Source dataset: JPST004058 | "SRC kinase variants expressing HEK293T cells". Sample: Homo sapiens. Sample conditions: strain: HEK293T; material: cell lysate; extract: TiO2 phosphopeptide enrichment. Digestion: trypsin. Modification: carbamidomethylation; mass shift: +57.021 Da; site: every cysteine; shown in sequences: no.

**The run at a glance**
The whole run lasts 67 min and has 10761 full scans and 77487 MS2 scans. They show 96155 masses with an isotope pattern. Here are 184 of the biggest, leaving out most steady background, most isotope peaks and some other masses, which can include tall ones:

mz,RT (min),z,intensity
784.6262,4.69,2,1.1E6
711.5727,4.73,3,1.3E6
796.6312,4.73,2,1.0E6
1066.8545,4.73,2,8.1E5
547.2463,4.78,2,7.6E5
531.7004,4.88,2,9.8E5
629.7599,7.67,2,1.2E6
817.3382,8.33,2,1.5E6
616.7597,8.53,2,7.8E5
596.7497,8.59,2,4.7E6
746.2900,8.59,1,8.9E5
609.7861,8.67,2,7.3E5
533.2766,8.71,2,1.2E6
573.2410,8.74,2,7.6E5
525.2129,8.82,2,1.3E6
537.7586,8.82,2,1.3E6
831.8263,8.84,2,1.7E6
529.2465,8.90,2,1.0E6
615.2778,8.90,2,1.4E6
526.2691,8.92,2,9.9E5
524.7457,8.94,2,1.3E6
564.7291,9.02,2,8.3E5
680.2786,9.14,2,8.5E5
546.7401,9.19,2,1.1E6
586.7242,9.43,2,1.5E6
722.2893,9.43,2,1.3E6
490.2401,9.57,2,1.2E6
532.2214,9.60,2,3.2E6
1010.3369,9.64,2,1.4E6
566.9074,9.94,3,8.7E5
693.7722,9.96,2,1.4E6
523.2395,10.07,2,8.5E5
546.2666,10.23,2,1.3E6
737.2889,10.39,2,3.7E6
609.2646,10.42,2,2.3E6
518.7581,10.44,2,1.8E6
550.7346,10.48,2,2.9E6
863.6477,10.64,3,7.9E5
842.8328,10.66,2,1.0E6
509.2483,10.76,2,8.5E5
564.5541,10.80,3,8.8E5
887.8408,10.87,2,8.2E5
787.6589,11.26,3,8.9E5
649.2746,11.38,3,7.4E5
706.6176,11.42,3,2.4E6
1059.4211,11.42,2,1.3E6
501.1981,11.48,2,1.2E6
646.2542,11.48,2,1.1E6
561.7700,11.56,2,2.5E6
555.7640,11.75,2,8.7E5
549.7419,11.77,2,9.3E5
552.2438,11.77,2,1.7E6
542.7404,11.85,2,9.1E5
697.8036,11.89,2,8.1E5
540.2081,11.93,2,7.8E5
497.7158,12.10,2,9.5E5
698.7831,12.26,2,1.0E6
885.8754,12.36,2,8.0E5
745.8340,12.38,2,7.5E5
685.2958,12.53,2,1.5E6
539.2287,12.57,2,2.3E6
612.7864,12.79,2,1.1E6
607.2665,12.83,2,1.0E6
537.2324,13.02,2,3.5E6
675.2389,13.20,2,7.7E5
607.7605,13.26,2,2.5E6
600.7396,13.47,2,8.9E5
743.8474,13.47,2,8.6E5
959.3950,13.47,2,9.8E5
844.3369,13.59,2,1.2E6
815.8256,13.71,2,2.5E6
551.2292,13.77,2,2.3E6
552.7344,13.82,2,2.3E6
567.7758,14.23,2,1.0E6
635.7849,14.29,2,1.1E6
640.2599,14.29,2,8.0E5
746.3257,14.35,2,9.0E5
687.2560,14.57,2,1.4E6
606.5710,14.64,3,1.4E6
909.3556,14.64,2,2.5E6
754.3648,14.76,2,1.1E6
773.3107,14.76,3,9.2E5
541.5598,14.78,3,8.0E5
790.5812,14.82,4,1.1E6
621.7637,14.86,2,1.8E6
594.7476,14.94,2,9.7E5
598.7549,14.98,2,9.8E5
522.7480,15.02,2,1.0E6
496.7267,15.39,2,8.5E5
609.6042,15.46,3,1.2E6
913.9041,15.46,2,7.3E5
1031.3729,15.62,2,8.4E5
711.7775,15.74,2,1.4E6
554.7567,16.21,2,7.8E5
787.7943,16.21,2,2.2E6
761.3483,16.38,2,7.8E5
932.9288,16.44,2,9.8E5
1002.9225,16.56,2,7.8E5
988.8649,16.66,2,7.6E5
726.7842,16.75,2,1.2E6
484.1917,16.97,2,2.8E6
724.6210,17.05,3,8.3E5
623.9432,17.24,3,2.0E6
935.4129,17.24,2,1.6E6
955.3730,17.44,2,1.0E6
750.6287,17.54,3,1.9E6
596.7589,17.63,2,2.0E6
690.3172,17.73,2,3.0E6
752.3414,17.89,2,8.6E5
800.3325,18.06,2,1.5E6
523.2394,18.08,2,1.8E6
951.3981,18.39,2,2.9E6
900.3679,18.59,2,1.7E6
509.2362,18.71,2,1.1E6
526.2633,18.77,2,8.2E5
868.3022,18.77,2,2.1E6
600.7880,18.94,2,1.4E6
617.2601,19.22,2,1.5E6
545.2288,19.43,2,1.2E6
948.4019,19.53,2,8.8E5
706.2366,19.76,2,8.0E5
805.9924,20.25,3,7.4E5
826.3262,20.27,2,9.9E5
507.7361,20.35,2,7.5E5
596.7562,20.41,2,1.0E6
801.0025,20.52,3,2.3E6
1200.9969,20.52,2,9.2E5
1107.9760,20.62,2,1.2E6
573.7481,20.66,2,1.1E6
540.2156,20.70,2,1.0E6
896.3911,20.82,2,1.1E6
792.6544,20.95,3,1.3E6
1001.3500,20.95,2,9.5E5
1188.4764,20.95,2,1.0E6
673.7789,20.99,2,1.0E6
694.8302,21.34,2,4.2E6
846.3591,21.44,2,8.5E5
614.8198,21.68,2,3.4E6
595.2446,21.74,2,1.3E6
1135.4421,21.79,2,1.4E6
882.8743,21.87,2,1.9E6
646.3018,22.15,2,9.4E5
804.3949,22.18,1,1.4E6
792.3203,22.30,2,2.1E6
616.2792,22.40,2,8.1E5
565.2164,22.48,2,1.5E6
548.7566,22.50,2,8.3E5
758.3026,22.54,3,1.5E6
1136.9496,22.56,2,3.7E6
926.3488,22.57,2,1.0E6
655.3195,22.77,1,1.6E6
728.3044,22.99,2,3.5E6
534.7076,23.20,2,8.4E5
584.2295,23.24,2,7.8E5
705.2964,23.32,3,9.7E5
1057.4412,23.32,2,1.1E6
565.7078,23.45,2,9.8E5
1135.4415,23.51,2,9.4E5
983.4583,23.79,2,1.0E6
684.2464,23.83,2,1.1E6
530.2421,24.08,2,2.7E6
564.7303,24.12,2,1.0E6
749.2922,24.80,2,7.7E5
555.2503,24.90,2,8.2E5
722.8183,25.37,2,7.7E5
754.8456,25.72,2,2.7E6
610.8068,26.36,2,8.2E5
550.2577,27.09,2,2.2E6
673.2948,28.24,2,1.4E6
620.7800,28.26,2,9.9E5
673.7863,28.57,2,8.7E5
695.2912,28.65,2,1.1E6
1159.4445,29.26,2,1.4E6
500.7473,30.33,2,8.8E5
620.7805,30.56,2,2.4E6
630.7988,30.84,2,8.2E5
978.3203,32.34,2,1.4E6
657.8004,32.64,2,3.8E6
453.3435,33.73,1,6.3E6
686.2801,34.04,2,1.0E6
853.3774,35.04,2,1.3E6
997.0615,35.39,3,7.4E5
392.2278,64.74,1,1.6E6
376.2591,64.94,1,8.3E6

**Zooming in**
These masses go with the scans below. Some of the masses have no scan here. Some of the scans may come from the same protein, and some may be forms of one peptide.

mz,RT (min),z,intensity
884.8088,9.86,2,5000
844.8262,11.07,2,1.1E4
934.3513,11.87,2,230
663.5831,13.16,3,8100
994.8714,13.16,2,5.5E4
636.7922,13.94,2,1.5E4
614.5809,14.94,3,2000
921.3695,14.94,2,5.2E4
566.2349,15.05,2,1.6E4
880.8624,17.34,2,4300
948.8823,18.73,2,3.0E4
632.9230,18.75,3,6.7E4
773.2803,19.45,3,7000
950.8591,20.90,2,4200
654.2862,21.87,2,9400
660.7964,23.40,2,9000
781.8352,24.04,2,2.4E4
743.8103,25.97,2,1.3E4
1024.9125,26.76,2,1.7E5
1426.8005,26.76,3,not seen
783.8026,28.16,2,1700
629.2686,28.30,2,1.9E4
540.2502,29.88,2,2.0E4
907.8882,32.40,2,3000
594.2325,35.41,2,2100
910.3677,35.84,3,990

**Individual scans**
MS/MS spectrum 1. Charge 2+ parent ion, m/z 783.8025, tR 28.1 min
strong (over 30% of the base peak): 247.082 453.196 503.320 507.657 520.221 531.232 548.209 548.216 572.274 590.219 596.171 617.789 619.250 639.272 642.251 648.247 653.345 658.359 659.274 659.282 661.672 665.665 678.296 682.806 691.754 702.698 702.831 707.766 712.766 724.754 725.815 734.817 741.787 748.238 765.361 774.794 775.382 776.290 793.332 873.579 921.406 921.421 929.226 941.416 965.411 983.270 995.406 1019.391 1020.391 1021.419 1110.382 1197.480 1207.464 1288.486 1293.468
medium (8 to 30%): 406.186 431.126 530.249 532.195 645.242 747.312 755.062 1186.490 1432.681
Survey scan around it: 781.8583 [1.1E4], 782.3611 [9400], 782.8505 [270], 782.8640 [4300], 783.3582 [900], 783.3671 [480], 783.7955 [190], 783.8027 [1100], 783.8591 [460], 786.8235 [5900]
Plausible peptides: {"SSVNCPFSS(+79.97)QDMK": "low", "SSVNCPFS(+79.97)SQDMK": "low"}
The peaks do not settle the modification site.
Identified fragments (top candidate): 548.216 (b5), 590.219 (y9^2), 734.817 (prec-98^2), 1293.468 (y10), 774.794 (prec-18^2), 921.421 (y8-98), 520.221 (a5), 1019.391 (y8)

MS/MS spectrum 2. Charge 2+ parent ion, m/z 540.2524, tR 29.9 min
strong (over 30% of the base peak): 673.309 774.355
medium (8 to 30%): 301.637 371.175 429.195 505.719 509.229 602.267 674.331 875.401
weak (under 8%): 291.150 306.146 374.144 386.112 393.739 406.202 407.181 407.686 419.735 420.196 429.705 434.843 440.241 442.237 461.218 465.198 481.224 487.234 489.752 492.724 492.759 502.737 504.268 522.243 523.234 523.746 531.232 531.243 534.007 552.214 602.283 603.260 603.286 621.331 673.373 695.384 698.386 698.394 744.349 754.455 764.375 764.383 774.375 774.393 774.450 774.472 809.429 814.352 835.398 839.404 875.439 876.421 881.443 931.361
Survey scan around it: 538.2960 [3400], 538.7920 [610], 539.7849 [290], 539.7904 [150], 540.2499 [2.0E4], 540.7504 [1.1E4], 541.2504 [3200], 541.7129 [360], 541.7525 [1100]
Plausible peptides: {"GFTTAAY(+79.97)LR": "very high"}
Identified fragments: 673.309 (y5), 774.355 (y6), 875.401 (y7), 429.195 (y7-18^2), 602.267 (y4), 301.637 (y4^2), 531.243 (prec-18^2), 531.232 (y3), 502.737 (y8-18^2), 306.146 (b3), 386.112 (internal-AAY(+79.97))

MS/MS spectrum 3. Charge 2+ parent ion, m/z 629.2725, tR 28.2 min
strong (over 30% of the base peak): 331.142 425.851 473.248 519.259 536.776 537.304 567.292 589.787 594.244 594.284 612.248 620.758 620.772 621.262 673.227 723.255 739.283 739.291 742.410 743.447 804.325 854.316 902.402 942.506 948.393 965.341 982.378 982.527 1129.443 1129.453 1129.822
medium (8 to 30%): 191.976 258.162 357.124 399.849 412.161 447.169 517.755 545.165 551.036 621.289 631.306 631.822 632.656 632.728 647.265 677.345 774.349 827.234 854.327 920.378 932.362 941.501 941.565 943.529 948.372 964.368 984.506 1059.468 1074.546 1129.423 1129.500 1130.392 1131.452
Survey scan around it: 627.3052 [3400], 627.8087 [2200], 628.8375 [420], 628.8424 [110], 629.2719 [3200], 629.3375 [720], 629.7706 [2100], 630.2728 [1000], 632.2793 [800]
Plausible peptides: {"KFQDWY(+79.97)YK": "high"}
Identified fragments: 854.316 (y5), 982.378 (y6), 965.341 (y6-17), 621.262 (prec-17^2 isotope), 620.758 (prec-17^2), 519.259 (b4), 1129.443 (y7), 739.283 (y4), 948.372 (b6), 964.368 (y6-18), 258.162 (b2-18), 920.378 (a6)

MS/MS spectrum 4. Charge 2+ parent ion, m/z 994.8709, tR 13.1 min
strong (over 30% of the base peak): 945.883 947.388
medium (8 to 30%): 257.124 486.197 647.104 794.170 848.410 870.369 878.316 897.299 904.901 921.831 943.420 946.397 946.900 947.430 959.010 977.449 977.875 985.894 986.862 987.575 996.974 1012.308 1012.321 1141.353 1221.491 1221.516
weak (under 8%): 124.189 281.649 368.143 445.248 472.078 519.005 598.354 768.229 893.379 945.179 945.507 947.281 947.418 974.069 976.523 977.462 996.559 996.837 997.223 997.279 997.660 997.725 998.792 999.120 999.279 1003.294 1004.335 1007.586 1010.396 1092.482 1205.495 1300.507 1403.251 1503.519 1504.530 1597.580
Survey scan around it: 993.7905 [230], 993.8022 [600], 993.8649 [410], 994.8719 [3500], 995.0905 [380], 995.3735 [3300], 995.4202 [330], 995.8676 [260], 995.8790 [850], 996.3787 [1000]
Plausible peptides: {"(-17.03)-QKMDS(+79.97)DEDEKEGEEEK": "high"}
Identified fragments: 945.883 (prec-98^2), 921.831 (b15^2), 1141.353 (b9), 486.197 (b4), 1221.516 (y10), 977.449 (y8), 1012.308 (b8), 848.410 (y7), 768.229 (b6), 1504.530 (y12 isotope), 1092.482 (y9), 1300.507 (b11-98), 1503.519 (y12)

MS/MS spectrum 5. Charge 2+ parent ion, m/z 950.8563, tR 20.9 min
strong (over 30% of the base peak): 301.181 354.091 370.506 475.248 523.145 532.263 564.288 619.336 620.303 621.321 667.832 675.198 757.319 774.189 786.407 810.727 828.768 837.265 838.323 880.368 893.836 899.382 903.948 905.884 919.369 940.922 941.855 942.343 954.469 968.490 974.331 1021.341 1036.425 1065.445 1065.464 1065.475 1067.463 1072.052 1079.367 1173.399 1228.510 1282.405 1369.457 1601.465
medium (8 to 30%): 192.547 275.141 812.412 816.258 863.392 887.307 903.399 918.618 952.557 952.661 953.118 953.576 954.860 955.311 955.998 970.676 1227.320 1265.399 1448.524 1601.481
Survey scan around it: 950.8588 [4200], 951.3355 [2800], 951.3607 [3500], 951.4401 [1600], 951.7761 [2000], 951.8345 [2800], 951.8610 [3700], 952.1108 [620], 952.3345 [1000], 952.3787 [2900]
Plausible peptides: {"GGGGSGGY(+79.97)YGQGGM(+15.99)SGGGWR": "low", "GGGGS(+79.97)GGYYGQGGM(+15.99)SGGGWR": "very low"}
The peaks do not settle the modification site.
Identified fragments (top candidate): 941.855 (prec-18^2), 532.263 (y5), 1065.445 (y11), 893.836 (y18^2), 942.343 (prec-17^2), 1021.341 (b11), 1369.457 (b15), 475.248 (y4), 880.368 (y9), 1228.510 (y12), 1282.405 (b14), 1265.399 (b14-17)

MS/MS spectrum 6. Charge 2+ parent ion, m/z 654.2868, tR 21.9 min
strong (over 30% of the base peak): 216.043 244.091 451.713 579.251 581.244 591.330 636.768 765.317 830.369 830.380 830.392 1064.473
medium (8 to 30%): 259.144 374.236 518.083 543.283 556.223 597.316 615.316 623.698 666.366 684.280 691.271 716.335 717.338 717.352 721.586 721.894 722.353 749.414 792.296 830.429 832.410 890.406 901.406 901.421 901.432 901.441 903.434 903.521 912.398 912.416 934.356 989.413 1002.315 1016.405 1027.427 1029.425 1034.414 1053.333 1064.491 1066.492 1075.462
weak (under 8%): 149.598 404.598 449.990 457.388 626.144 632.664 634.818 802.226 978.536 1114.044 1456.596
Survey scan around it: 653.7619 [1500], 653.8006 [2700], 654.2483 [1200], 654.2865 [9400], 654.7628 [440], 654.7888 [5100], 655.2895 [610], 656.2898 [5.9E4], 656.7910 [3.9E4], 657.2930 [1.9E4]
Plausible peptides: {"DQYANY(+79.97)VVQK": "very high"}
Identified fragments: 1064.473 (y8), 216.043 (immonium Y(ph)), 830.380 (y6), 244.091 (b2), 374.236 (y3), 716.335 (y5), 901.421 (y7)

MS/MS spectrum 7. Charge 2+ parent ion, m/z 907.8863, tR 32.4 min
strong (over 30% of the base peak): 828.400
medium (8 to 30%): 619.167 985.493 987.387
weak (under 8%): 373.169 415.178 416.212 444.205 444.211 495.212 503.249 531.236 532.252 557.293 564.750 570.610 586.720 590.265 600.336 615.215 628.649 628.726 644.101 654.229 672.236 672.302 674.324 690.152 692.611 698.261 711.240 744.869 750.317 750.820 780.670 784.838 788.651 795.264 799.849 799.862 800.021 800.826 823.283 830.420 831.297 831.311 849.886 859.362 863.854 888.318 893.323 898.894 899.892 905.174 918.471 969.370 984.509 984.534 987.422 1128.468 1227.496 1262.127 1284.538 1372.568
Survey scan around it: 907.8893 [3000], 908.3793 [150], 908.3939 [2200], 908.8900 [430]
Plausible peptides: {"SEVGASGY(+79.97)GVPGPTWDR": "very high"}
Identified fragments: 828.400 (y7), 987.387 (b10), 888.318 (b9), 969.370 (b10-18), 799.849 (y15^2), 1284.538 (y11), 444.211 (b5), 373.169 (b4), 1227.496 (y10), 750.317 (y14^2), 416.212 (a5), 674.324 (y5), 898.894 (prec-18^2), 531.236 (b6), 831.297 (b8), 984.509 (y9)

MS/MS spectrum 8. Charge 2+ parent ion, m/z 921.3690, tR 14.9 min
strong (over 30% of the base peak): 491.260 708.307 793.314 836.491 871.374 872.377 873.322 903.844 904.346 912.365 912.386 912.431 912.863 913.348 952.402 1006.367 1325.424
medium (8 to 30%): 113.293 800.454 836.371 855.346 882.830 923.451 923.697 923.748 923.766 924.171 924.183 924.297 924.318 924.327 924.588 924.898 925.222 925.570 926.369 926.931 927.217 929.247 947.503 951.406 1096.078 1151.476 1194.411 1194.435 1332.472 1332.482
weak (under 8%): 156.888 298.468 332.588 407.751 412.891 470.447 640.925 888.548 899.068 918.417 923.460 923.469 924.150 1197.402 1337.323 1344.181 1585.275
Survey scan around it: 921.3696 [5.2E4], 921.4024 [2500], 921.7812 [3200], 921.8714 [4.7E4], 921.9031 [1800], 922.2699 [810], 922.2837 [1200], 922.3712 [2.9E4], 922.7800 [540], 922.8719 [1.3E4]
Plausible peptides: {"GPENLHY(+79.97)DQGCQTSR": "high"}
Identified fragments: 912.863 (prec-17^2), 872.377 (prec-98^2), 491.260 (y4), 708.307 (y6), 912.365 (prec-18^2), 1006.367 (b8), 873.322 (b7-18), 836.371 (y7), 951.406 (y8), 1194.435 (y9)

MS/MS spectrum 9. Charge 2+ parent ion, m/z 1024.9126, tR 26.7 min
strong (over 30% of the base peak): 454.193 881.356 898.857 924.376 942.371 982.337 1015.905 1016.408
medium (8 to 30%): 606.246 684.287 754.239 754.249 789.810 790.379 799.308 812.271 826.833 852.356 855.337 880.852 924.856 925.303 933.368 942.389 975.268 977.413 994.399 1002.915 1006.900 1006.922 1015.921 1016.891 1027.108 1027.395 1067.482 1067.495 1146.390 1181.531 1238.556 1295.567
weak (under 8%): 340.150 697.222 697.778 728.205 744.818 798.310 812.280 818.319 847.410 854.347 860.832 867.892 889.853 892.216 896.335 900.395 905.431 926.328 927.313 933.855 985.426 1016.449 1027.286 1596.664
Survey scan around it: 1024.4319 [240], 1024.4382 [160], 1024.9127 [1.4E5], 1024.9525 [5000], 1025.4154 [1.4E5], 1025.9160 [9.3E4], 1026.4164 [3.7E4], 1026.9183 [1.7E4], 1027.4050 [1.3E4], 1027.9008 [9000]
Plausible peptides: {"QKFM(+15.99)CEVQVEGY(+79.97)NYTG": "very low"}
Identified fragments: 1016.408 (prec-17^2), 1015.905 (prec-18^2), 454.193 (y4), 982.337 (y8), 789.810 (b12-17^2), 855.337 (b13^2), 1067.482 (b8), 754.249 (y6), 1295.567 (b10), 697.222 (y5), 798.310 (b12^2), 340.150 (y3)

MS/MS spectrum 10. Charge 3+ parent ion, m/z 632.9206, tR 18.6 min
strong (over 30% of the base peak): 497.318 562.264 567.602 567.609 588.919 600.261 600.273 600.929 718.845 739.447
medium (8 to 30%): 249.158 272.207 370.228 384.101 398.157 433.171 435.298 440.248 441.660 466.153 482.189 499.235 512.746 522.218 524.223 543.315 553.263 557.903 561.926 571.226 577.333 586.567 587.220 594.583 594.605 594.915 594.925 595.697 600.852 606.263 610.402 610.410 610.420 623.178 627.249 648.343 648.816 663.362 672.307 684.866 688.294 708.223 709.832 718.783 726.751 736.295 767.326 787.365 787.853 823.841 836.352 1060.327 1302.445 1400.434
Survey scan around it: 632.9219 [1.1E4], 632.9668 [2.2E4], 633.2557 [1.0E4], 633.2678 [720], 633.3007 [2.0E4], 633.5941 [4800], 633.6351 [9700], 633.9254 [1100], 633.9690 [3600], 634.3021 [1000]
Plausible peptides: {"HQAS(+79.97)DS(+79.97)ENEELPKPR": "high"}
Identified fragments: 497.318 (y4), 600.261 (prec-98^3), 739.447 (y6), 249.158 (y4^2), 610.402 (y5), 627.249 (prec-17^3), 370.228 (y6^2), 1060.327 (b9-98), 466.153 (b8-98^2), 688.294 (y11-18^2), 1400.434 (b11), 1302.445 (b11-98), 767.326 (y13-98^2)

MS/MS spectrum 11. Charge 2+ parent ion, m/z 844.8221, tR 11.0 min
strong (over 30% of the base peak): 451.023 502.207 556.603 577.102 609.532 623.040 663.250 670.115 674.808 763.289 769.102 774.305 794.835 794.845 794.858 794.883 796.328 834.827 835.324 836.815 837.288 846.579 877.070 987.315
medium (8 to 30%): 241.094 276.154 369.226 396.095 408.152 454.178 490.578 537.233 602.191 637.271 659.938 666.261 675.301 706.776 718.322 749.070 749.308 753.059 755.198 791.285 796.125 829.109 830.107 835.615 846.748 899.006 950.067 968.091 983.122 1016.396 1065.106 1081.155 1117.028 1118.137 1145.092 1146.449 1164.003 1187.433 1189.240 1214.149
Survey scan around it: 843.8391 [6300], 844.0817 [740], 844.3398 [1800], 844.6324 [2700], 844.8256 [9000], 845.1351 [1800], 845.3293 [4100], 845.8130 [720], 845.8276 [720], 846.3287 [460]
Plausible peptides: {"YGGSHY(+79.97)SSSGYSNSR": "low"}
Identified fragments: 502.207 (b5), 763.289 (y14^2), 1187.433 (y10)

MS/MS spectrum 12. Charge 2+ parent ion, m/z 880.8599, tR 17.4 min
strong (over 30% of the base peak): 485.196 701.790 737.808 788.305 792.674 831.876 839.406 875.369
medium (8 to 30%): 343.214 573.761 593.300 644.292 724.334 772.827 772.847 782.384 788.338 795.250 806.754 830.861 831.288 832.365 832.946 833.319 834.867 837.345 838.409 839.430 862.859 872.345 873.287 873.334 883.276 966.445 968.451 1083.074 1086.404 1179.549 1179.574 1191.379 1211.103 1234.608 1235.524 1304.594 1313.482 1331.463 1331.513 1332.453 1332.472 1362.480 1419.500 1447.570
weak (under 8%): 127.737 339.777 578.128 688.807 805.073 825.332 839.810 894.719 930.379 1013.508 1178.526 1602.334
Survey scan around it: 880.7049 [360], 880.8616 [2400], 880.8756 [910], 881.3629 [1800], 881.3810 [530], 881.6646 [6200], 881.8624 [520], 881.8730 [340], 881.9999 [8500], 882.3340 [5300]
Plausible peptides: {"SEAAGS(+79.97)PDQGSTYSPAR": "high", "S(+79.97)EAAGSPDQGSTYSPAR": "very low"}
The peaks do not settle the modification site.
Identified fragments (top candidate): 485.196 (b6-98), 831.876 (prec-98^2), 701.790 (y13^2), 872.345 (prec-17^2), 593.300 (y5), 966.445 (y9), 772.827 (y15^2), 837.345 (y16^2), 343.214 (y3), 1313.482 (b13-18), 795.250 (b8), 1304.594 (y13-98), 838.409 (y8), 1332.472 (b13 isotope), 1331.463 (b13), 825.332 (b9-98), 1178.526 (y11)

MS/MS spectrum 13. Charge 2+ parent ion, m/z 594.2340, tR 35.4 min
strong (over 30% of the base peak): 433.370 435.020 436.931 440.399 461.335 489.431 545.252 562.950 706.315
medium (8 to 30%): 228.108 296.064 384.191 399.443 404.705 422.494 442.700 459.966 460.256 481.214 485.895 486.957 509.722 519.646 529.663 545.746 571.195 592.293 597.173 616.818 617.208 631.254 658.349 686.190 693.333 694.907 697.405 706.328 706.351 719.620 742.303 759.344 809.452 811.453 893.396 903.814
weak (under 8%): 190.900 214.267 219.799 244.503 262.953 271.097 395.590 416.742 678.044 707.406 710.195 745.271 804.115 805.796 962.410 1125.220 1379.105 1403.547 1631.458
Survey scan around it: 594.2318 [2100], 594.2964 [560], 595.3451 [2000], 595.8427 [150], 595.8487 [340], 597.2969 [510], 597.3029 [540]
Plausible peptides: {"AGS(+79.97)WDMDGLR": "very high"}
Identified fragments: 706.315 (y6), 545.252 (prec-98^2), 597.173 (b5), 509.722 (y9-98^2), 460.256 (y4), 296.064 (b3), 481.214 (y8-98^2), 710.195 (b6-18), 745.271 (b7-98)

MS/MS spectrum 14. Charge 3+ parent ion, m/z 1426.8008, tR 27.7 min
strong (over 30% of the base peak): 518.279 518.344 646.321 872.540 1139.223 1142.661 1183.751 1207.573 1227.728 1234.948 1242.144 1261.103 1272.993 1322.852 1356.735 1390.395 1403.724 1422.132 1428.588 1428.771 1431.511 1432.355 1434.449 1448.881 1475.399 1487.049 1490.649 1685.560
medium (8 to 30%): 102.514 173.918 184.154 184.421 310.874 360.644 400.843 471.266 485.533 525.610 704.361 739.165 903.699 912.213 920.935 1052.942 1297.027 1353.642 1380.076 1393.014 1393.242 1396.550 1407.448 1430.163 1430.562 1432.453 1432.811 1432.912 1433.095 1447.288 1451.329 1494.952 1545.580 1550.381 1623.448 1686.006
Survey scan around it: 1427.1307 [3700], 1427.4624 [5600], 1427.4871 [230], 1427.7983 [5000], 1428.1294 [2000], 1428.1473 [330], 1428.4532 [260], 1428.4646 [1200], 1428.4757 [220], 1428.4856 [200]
Plausible peptides: unknown

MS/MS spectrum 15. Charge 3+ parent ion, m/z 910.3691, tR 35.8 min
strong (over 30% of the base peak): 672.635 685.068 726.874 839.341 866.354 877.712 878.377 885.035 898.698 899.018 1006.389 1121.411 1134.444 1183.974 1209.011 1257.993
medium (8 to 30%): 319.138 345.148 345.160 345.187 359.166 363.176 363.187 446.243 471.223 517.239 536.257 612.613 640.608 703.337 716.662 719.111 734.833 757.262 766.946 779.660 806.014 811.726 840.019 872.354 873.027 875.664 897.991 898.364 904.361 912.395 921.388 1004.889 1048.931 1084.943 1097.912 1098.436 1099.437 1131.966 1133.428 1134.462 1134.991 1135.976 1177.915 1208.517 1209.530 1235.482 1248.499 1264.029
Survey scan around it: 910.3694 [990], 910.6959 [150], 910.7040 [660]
Plausible peptides: {"NTFTAWS(+79.97)DEESDYEIDDRDVNK": "moderate", "NTFTAWSDEES(+79.97)DYEIDDRDVNK": "very low", "NTFTAWSDEESDY(+79.97)EIDDRDVNK": "very low"}
The peaks do not settle the modification site.
Identified fragments (top candidate): 1183.974 (y19^2), 877.712 (prec-98^3), 921.388 (y15^2), 517.239 (b5-18), 904.361 (prec-18^3), 872.354 (y21^3), 1048.931 (y17-98^2), 1097.912 (y17^2), 1004.889 (y16^2), 345.160 (b3-18), 1248.499 (y20-18^2), 1134.991 (y19-98^2), 734.833 (y12^2), 912.395 (y15-18^2), 1208.517 (y20-98^2)

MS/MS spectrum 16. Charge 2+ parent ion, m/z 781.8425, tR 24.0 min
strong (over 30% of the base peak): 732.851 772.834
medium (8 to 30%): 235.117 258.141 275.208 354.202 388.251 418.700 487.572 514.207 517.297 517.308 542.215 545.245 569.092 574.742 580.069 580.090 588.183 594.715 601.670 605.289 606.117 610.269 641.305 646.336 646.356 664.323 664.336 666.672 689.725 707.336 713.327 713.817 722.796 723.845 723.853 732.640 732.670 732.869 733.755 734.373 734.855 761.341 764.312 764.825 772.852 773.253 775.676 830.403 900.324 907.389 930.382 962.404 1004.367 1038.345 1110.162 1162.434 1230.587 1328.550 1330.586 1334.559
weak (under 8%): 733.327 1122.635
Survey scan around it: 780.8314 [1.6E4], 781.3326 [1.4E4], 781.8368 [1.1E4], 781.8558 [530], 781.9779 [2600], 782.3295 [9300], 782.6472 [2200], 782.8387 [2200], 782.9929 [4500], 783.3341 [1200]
Plausible peptides: {"HPAS(+79.97)DSEIEELQK": "moderate", "HPASDS(+79.97)EIEELQK": "very low"}
The peaks do not settle the modification site.
Identified fragments (top candidate): 732.851 (prec-98^2), 772.834 (prec-18^2), 258.141 (y2-17), 1230.587 (y11-98), 588.183 (b5), 235.117 (b2), 517.297 (y4), 388.251 (y3), 664.323 (y12-98^2), 646.336 (y5), 1328.550 (y11)

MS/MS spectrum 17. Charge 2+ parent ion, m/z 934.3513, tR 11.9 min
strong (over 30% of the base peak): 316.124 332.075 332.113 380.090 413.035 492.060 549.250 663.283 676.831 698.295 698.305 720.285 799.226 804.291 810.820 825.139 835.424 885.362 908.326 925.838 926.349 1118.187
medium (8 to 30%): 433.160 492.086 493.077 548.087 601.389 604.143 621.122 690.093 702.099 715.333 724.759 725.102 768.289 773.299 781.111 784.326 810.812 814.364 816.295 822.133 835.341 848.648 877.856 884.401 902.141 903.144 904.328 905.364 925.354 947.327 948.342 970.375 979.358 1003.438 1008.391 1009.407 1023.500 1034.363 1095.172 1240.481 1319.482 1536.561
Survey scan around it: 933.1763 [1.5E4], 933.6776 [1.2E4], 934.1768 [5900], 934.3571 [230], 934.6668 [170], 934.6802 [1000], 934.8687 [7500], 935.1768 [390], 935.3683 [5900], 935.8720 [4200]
Plausible peptides: {"KMSGGS(+79.97)TMSSGGGNTNNSN": "very low", "KMS(+79.97)GGSTMSSGGGNTNNSN": "very low", "KMSGGST(+79.97)MSSGGGNTNNSN": "very low"}
The peaks do not settle the modification site.
Identified fragments (top candidate): 885.362 (prec-98^2), 925.838 (prec-17^2), 720.285 (y7), 316.124 (y3-18), 1008.391 (y11), 904.328 (y10-17), 1240.481 (y13), 947.327 (b9), 816.295 (b17-17^2), 925.354 (prec-18^2), 1319.482 (b14), 1034.363 (b10)

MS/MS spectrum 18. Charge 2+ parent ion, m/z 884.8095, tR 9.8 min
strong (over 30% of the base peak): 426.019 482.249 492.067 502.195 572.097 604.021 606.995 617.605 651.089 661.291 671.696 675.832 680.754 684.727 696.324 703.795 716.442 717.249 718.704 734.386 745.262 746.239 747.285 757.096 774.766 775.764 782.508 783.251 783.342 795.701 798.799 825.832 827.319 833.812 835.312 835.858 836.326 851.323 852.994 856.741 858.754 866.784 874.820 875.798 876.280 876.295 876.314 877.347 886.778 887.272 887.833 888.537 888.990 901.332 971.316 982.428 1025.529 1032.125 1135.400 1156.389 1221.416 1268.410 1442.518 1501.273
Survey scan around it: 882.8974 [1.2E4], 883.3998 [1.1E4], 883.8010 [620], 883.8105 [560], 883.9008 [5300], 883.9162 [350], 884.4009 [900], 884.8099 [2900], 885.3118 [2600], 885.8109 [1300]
Plausible peptides: {"YGGSHY(+79.97)SSSGY(+79.97)SNSR": "very low", "YGGSHY(+79.97)S(+79.97)SSGYSNSR": "very low"}
The peaks do not settle the modification site.
Identified fragments (top candidate): 774.766 (y13^2), 876.295 (prec-17^2), 502.195 (b5), 745.262 (y6-18), 875.798 (prec-18^2), 746.239 (y12^2)

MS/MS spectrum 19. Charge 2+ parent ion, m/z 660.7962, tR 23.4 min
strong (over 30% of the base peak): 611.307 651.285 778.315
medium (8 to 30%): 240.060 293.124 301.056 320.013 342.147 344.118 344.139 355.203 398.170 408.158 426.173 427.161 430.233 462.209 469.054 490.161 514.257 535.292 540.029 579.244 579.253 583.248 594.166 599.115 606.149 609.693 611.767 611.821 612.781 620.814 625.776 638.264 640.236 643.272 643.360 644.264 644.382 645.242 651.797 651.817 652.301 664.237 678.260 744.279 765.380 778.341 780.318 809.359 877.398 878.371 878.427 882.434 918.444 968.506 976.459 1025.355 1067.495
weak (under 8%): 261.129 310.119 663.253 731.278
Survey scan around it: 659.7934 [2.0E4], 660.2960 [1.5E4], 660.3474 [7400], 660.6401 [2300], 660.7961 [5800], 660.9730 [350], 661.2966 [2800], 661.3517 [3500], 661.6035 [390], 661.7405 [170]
Plausible peptides: {"NGGDVVPQY(+79.97)YK isolated at M+1": "very low", "NGGDVVPQYY(+79.97)K isolated at M+1": "very low"}
The peaks do not settle the modification site.
Identified fragments (top candidate): 611.307 (prec-98^2), 778.315 (y5), 651.285 (prec-18^2), 877.398 (y6), 664.237 (y4-17), 976.459 (y7), 344.118 (b4), 663.253 (y4-18)

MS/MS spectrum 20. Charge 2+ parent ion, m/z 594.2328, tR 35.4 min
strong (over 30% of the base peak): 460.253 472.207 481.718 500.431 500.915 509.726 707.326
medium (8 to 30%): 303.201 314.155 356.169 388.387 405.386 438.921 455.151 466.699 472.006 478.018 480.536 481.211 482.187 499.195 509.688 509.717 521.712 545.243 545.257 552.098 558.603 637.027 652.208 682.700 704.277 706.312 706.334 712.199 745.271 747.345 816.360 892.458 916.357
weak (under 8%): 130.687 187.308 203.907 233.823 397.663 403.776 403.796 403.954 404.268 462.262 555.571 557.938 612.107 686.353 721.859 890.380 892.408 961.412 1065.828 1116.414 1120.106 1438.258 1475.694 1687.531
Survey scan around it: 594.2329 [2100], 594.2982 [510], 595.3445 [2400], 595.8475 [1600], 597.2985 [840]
Plausible peptides: {"AGS(+79.97)WDMDGLR": "very high"}
Identified fragments: 509.726 (y9-98^2), 460.253 (y4), 545.243 (prec-98^2), 499.195 (b5-98), 706.312 (y6), 481.211 (y8-98^2), 745.271 (b7-98), 961.412 (y8-98), 1116.414 (y9), 892.408 (y7)

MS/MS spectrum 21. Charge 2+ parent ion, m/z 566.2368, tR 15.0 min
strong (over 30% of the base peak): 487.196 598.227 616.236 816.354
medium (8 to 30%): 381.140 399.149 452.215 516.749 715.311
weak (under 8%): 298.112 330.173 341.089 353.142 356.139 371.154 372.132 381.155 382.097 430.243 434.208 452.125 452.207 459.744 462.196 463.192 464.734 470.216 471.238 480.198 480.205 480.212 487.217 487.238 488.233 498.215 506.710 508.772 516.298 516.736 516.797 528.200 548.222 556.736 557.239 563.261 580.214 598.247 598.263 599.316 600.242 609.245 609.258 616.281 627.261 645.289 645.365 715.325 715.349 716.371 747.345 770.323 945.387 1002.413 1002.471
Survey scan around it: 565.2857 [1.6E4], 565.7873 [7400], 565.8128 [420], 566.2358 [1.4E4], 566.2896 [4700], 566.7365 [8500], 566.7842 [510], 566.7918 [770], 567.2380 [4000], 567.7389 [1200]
Plausible peptides: {"EGETVEPY(+79.97)K": "very high"}
Identified fragments: 487.196 (y3), 598.227 (y4-18), 616.236 (y4), 816.354 (y6), 715.311 (y5), 399.149 (b4-18), 945.387 (y7), 341.089 (internal-PY(+79.97)), 498.215 (b5-18), 1002.413 (y8), 557.239 (prec-18^2), 627.261 (b6-18), 372.132 (y2-18)

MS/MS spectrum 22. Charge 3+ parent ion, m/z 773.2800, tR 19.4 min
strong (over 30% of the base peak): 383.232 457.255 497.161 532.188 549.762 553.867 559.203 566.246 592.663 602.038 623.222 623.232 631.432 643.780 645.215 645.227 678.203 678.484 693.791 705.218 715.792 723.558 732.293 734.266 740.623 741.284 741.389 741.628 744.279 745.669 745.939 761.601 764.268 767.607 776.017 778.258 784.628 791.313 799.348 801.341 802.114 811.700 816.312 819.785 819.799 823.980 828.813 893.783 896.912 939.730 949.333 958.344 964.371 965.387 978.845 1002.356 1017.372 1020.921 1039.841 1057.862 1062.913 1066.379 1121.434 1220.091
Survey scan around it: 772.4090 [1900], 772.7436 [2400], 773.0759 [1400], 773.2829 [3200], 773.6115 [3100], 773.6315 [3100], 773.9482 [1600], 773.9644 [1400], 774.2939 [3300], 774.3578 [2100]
Plausible peptides: {"GEDTEMQNDSFHSDS(+79.97)HMDR": "low", "GEDTEMQNDSFHS(+79.97)DSHMDR": "very low", "GEDTEMQNDS(+79.97)FHSDSHMDR": "very low"}
The peaks do not settle the modification site.
Identified fragments (top candidate): 645.215 (b6-18), 819.785 (y13-17^2), 767.607 (prec-17^3), 532.188 (b5), 1057.862 (y17-17^2), 740.623 (prec-98^3), 958.344 (y15^2), 949.333 (b16^2), 764.268 (y12^2), 1002.356 (b9-18), 1066.379 (y17^2)

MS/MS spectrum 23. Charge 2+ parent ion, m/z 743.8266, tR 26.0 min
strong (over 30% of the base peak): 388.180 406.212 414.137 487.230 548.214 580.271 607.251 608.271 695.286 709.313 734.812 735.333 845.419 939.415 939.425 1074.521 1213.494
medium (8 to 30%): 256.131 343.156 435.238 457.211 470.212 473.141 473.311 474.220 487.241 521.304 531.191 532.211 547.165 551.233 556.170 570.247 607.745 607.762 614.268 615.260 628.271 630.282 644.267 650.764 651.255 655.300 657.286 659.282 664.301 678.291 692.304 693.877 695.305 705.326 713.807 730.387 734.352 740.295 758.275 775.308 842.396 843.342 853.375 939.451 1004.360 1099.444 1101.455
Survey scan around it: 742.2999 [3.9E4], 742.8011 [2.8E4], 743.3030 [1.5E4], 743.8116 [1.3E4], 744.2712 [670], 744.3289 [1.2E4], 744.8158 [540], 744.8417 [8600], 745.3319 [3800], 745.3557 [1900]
Plausible peptides: {"SSVNCPFSSQDMK": "high"}
Identified fragments: 548.214 (b5), 939.425 (y8), 608.271 (y5), 607.251 (y10^2), 388.180 (b4), 734.812 (prec-18^2), 1213.494 (y10), 695.305 (y6), 470.212 (y8^2), 256.131 (b3-18), 531.191 (b5-17), 775.308 (b7-17), 1099.444 (y9)

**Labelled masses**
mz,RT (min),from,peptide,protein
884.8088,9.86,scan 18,YGGSHY(+79.97)SSSGY(+79.97)SNSR (only a guess),"SRSF8, if the peptide is right"
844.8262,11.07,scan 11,YGGSHY(+79.97)SSSGYSNSR (uncertain),"SRSF8, if the peptide is right"
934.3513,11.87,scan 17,KMSGGS(+79.97)TMSSGGGNTNNSN (only a guess),"LDB1, if the peptide is right"
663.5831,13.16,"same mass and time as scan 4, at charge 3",(-17.03)-QKMDS(+79.97)DEDEKEGEEEK,IWS1
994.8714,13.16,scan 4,(-17.03)-QKMDS(+79.97)DEDEKEGEEEK,IWS1
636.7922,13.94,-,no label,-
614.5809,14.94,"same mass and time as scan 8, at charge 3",GPENLHY(+79.97)DQGCQTSR,ZMYM2
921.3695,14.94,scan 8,GPENLHY(+79.97)DQGCQTSR,ZMYM2
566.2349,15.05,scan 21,EGETVEPY(+79.97)K,DHX9
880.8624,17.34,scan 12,SEAAGS(+79.97)PDQGSTYSPAR (site uncertain),CLCC1
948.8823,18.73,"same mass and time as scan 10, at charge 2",HQAS(+79.97)DS(+79.97)ENEELPKPR,IWS1
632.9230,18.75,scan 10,HQAS(+79.97)DS(+79.97)ENEELPKPR,IWS1
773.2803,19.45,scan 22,GEDTEMQNDSFHSDS(+79.97)HMDR (site uncertain),IWS1
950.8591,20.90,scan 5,GGGGSGGY(+79.97)YGQGGM(+15.99)SGGGWR (site uncertain),HNRNPH3
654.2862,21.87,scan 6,DQYANY(+79.97)VVQK,PUM2 (or a close relative)
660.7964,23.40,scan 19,NGGDVVPQY(+79.97)YK isolated at M+1 (only a guess),"ZHX2, if the peptide is right"
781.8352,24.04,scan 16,HPAS(+79.97)DSEIEELQK (site uncertain),IWS1
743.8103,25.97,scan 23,SSVNCPFSSQDMK,DHX9
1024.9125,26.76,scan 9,QKFM(+15.99)CEVQVEGY(+79.97)NYTG (only a guess),"DHX9, if the peptide is right"
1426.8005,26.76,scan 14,no label,-
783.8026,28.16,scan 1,SSVNCPFSS(+79.97)QDMK (site uncertain),DHX9
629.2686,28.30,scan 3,KFQDWY(+79.97)YK,ZMYM2
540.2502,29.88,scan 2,GFTTAAY(+79.97)LR,MAZ
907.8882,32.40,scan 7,SEVGASGY(+79.97)GVPGPTWDR,DHX9
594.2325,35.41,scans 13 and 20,AGS(+79.97)WDMDGLR,HOXD13
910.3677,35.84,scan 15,NTFTAWS(+79.97)DEESDYEIDDRDVNK (site uncertain),LARP1

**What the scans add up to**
- Scans 1, 7, 21 and 23: 3 peptides of ATP-dependent RNA helicase A (DHX9, Q08211). These scans cover residues 125-141, 267-275 and 1025-1037 of its 1270 residues. Scan 9 may belong here too.
- Scans 3 and 8: 2 peptides of Zinc finger MYM-type protein 2 (ZMYM2, Q9UBW7). These scans cover residues 757-764 and 813-827 of its 1377 residues.
- Scans 4, 10, 16 and 22: 4 peptides of Protein IWS1 homolog (IWS1, Q96ST2). These scans cover residues 154-166, 232-246, 339-357 and 373-388 of its 819 residues.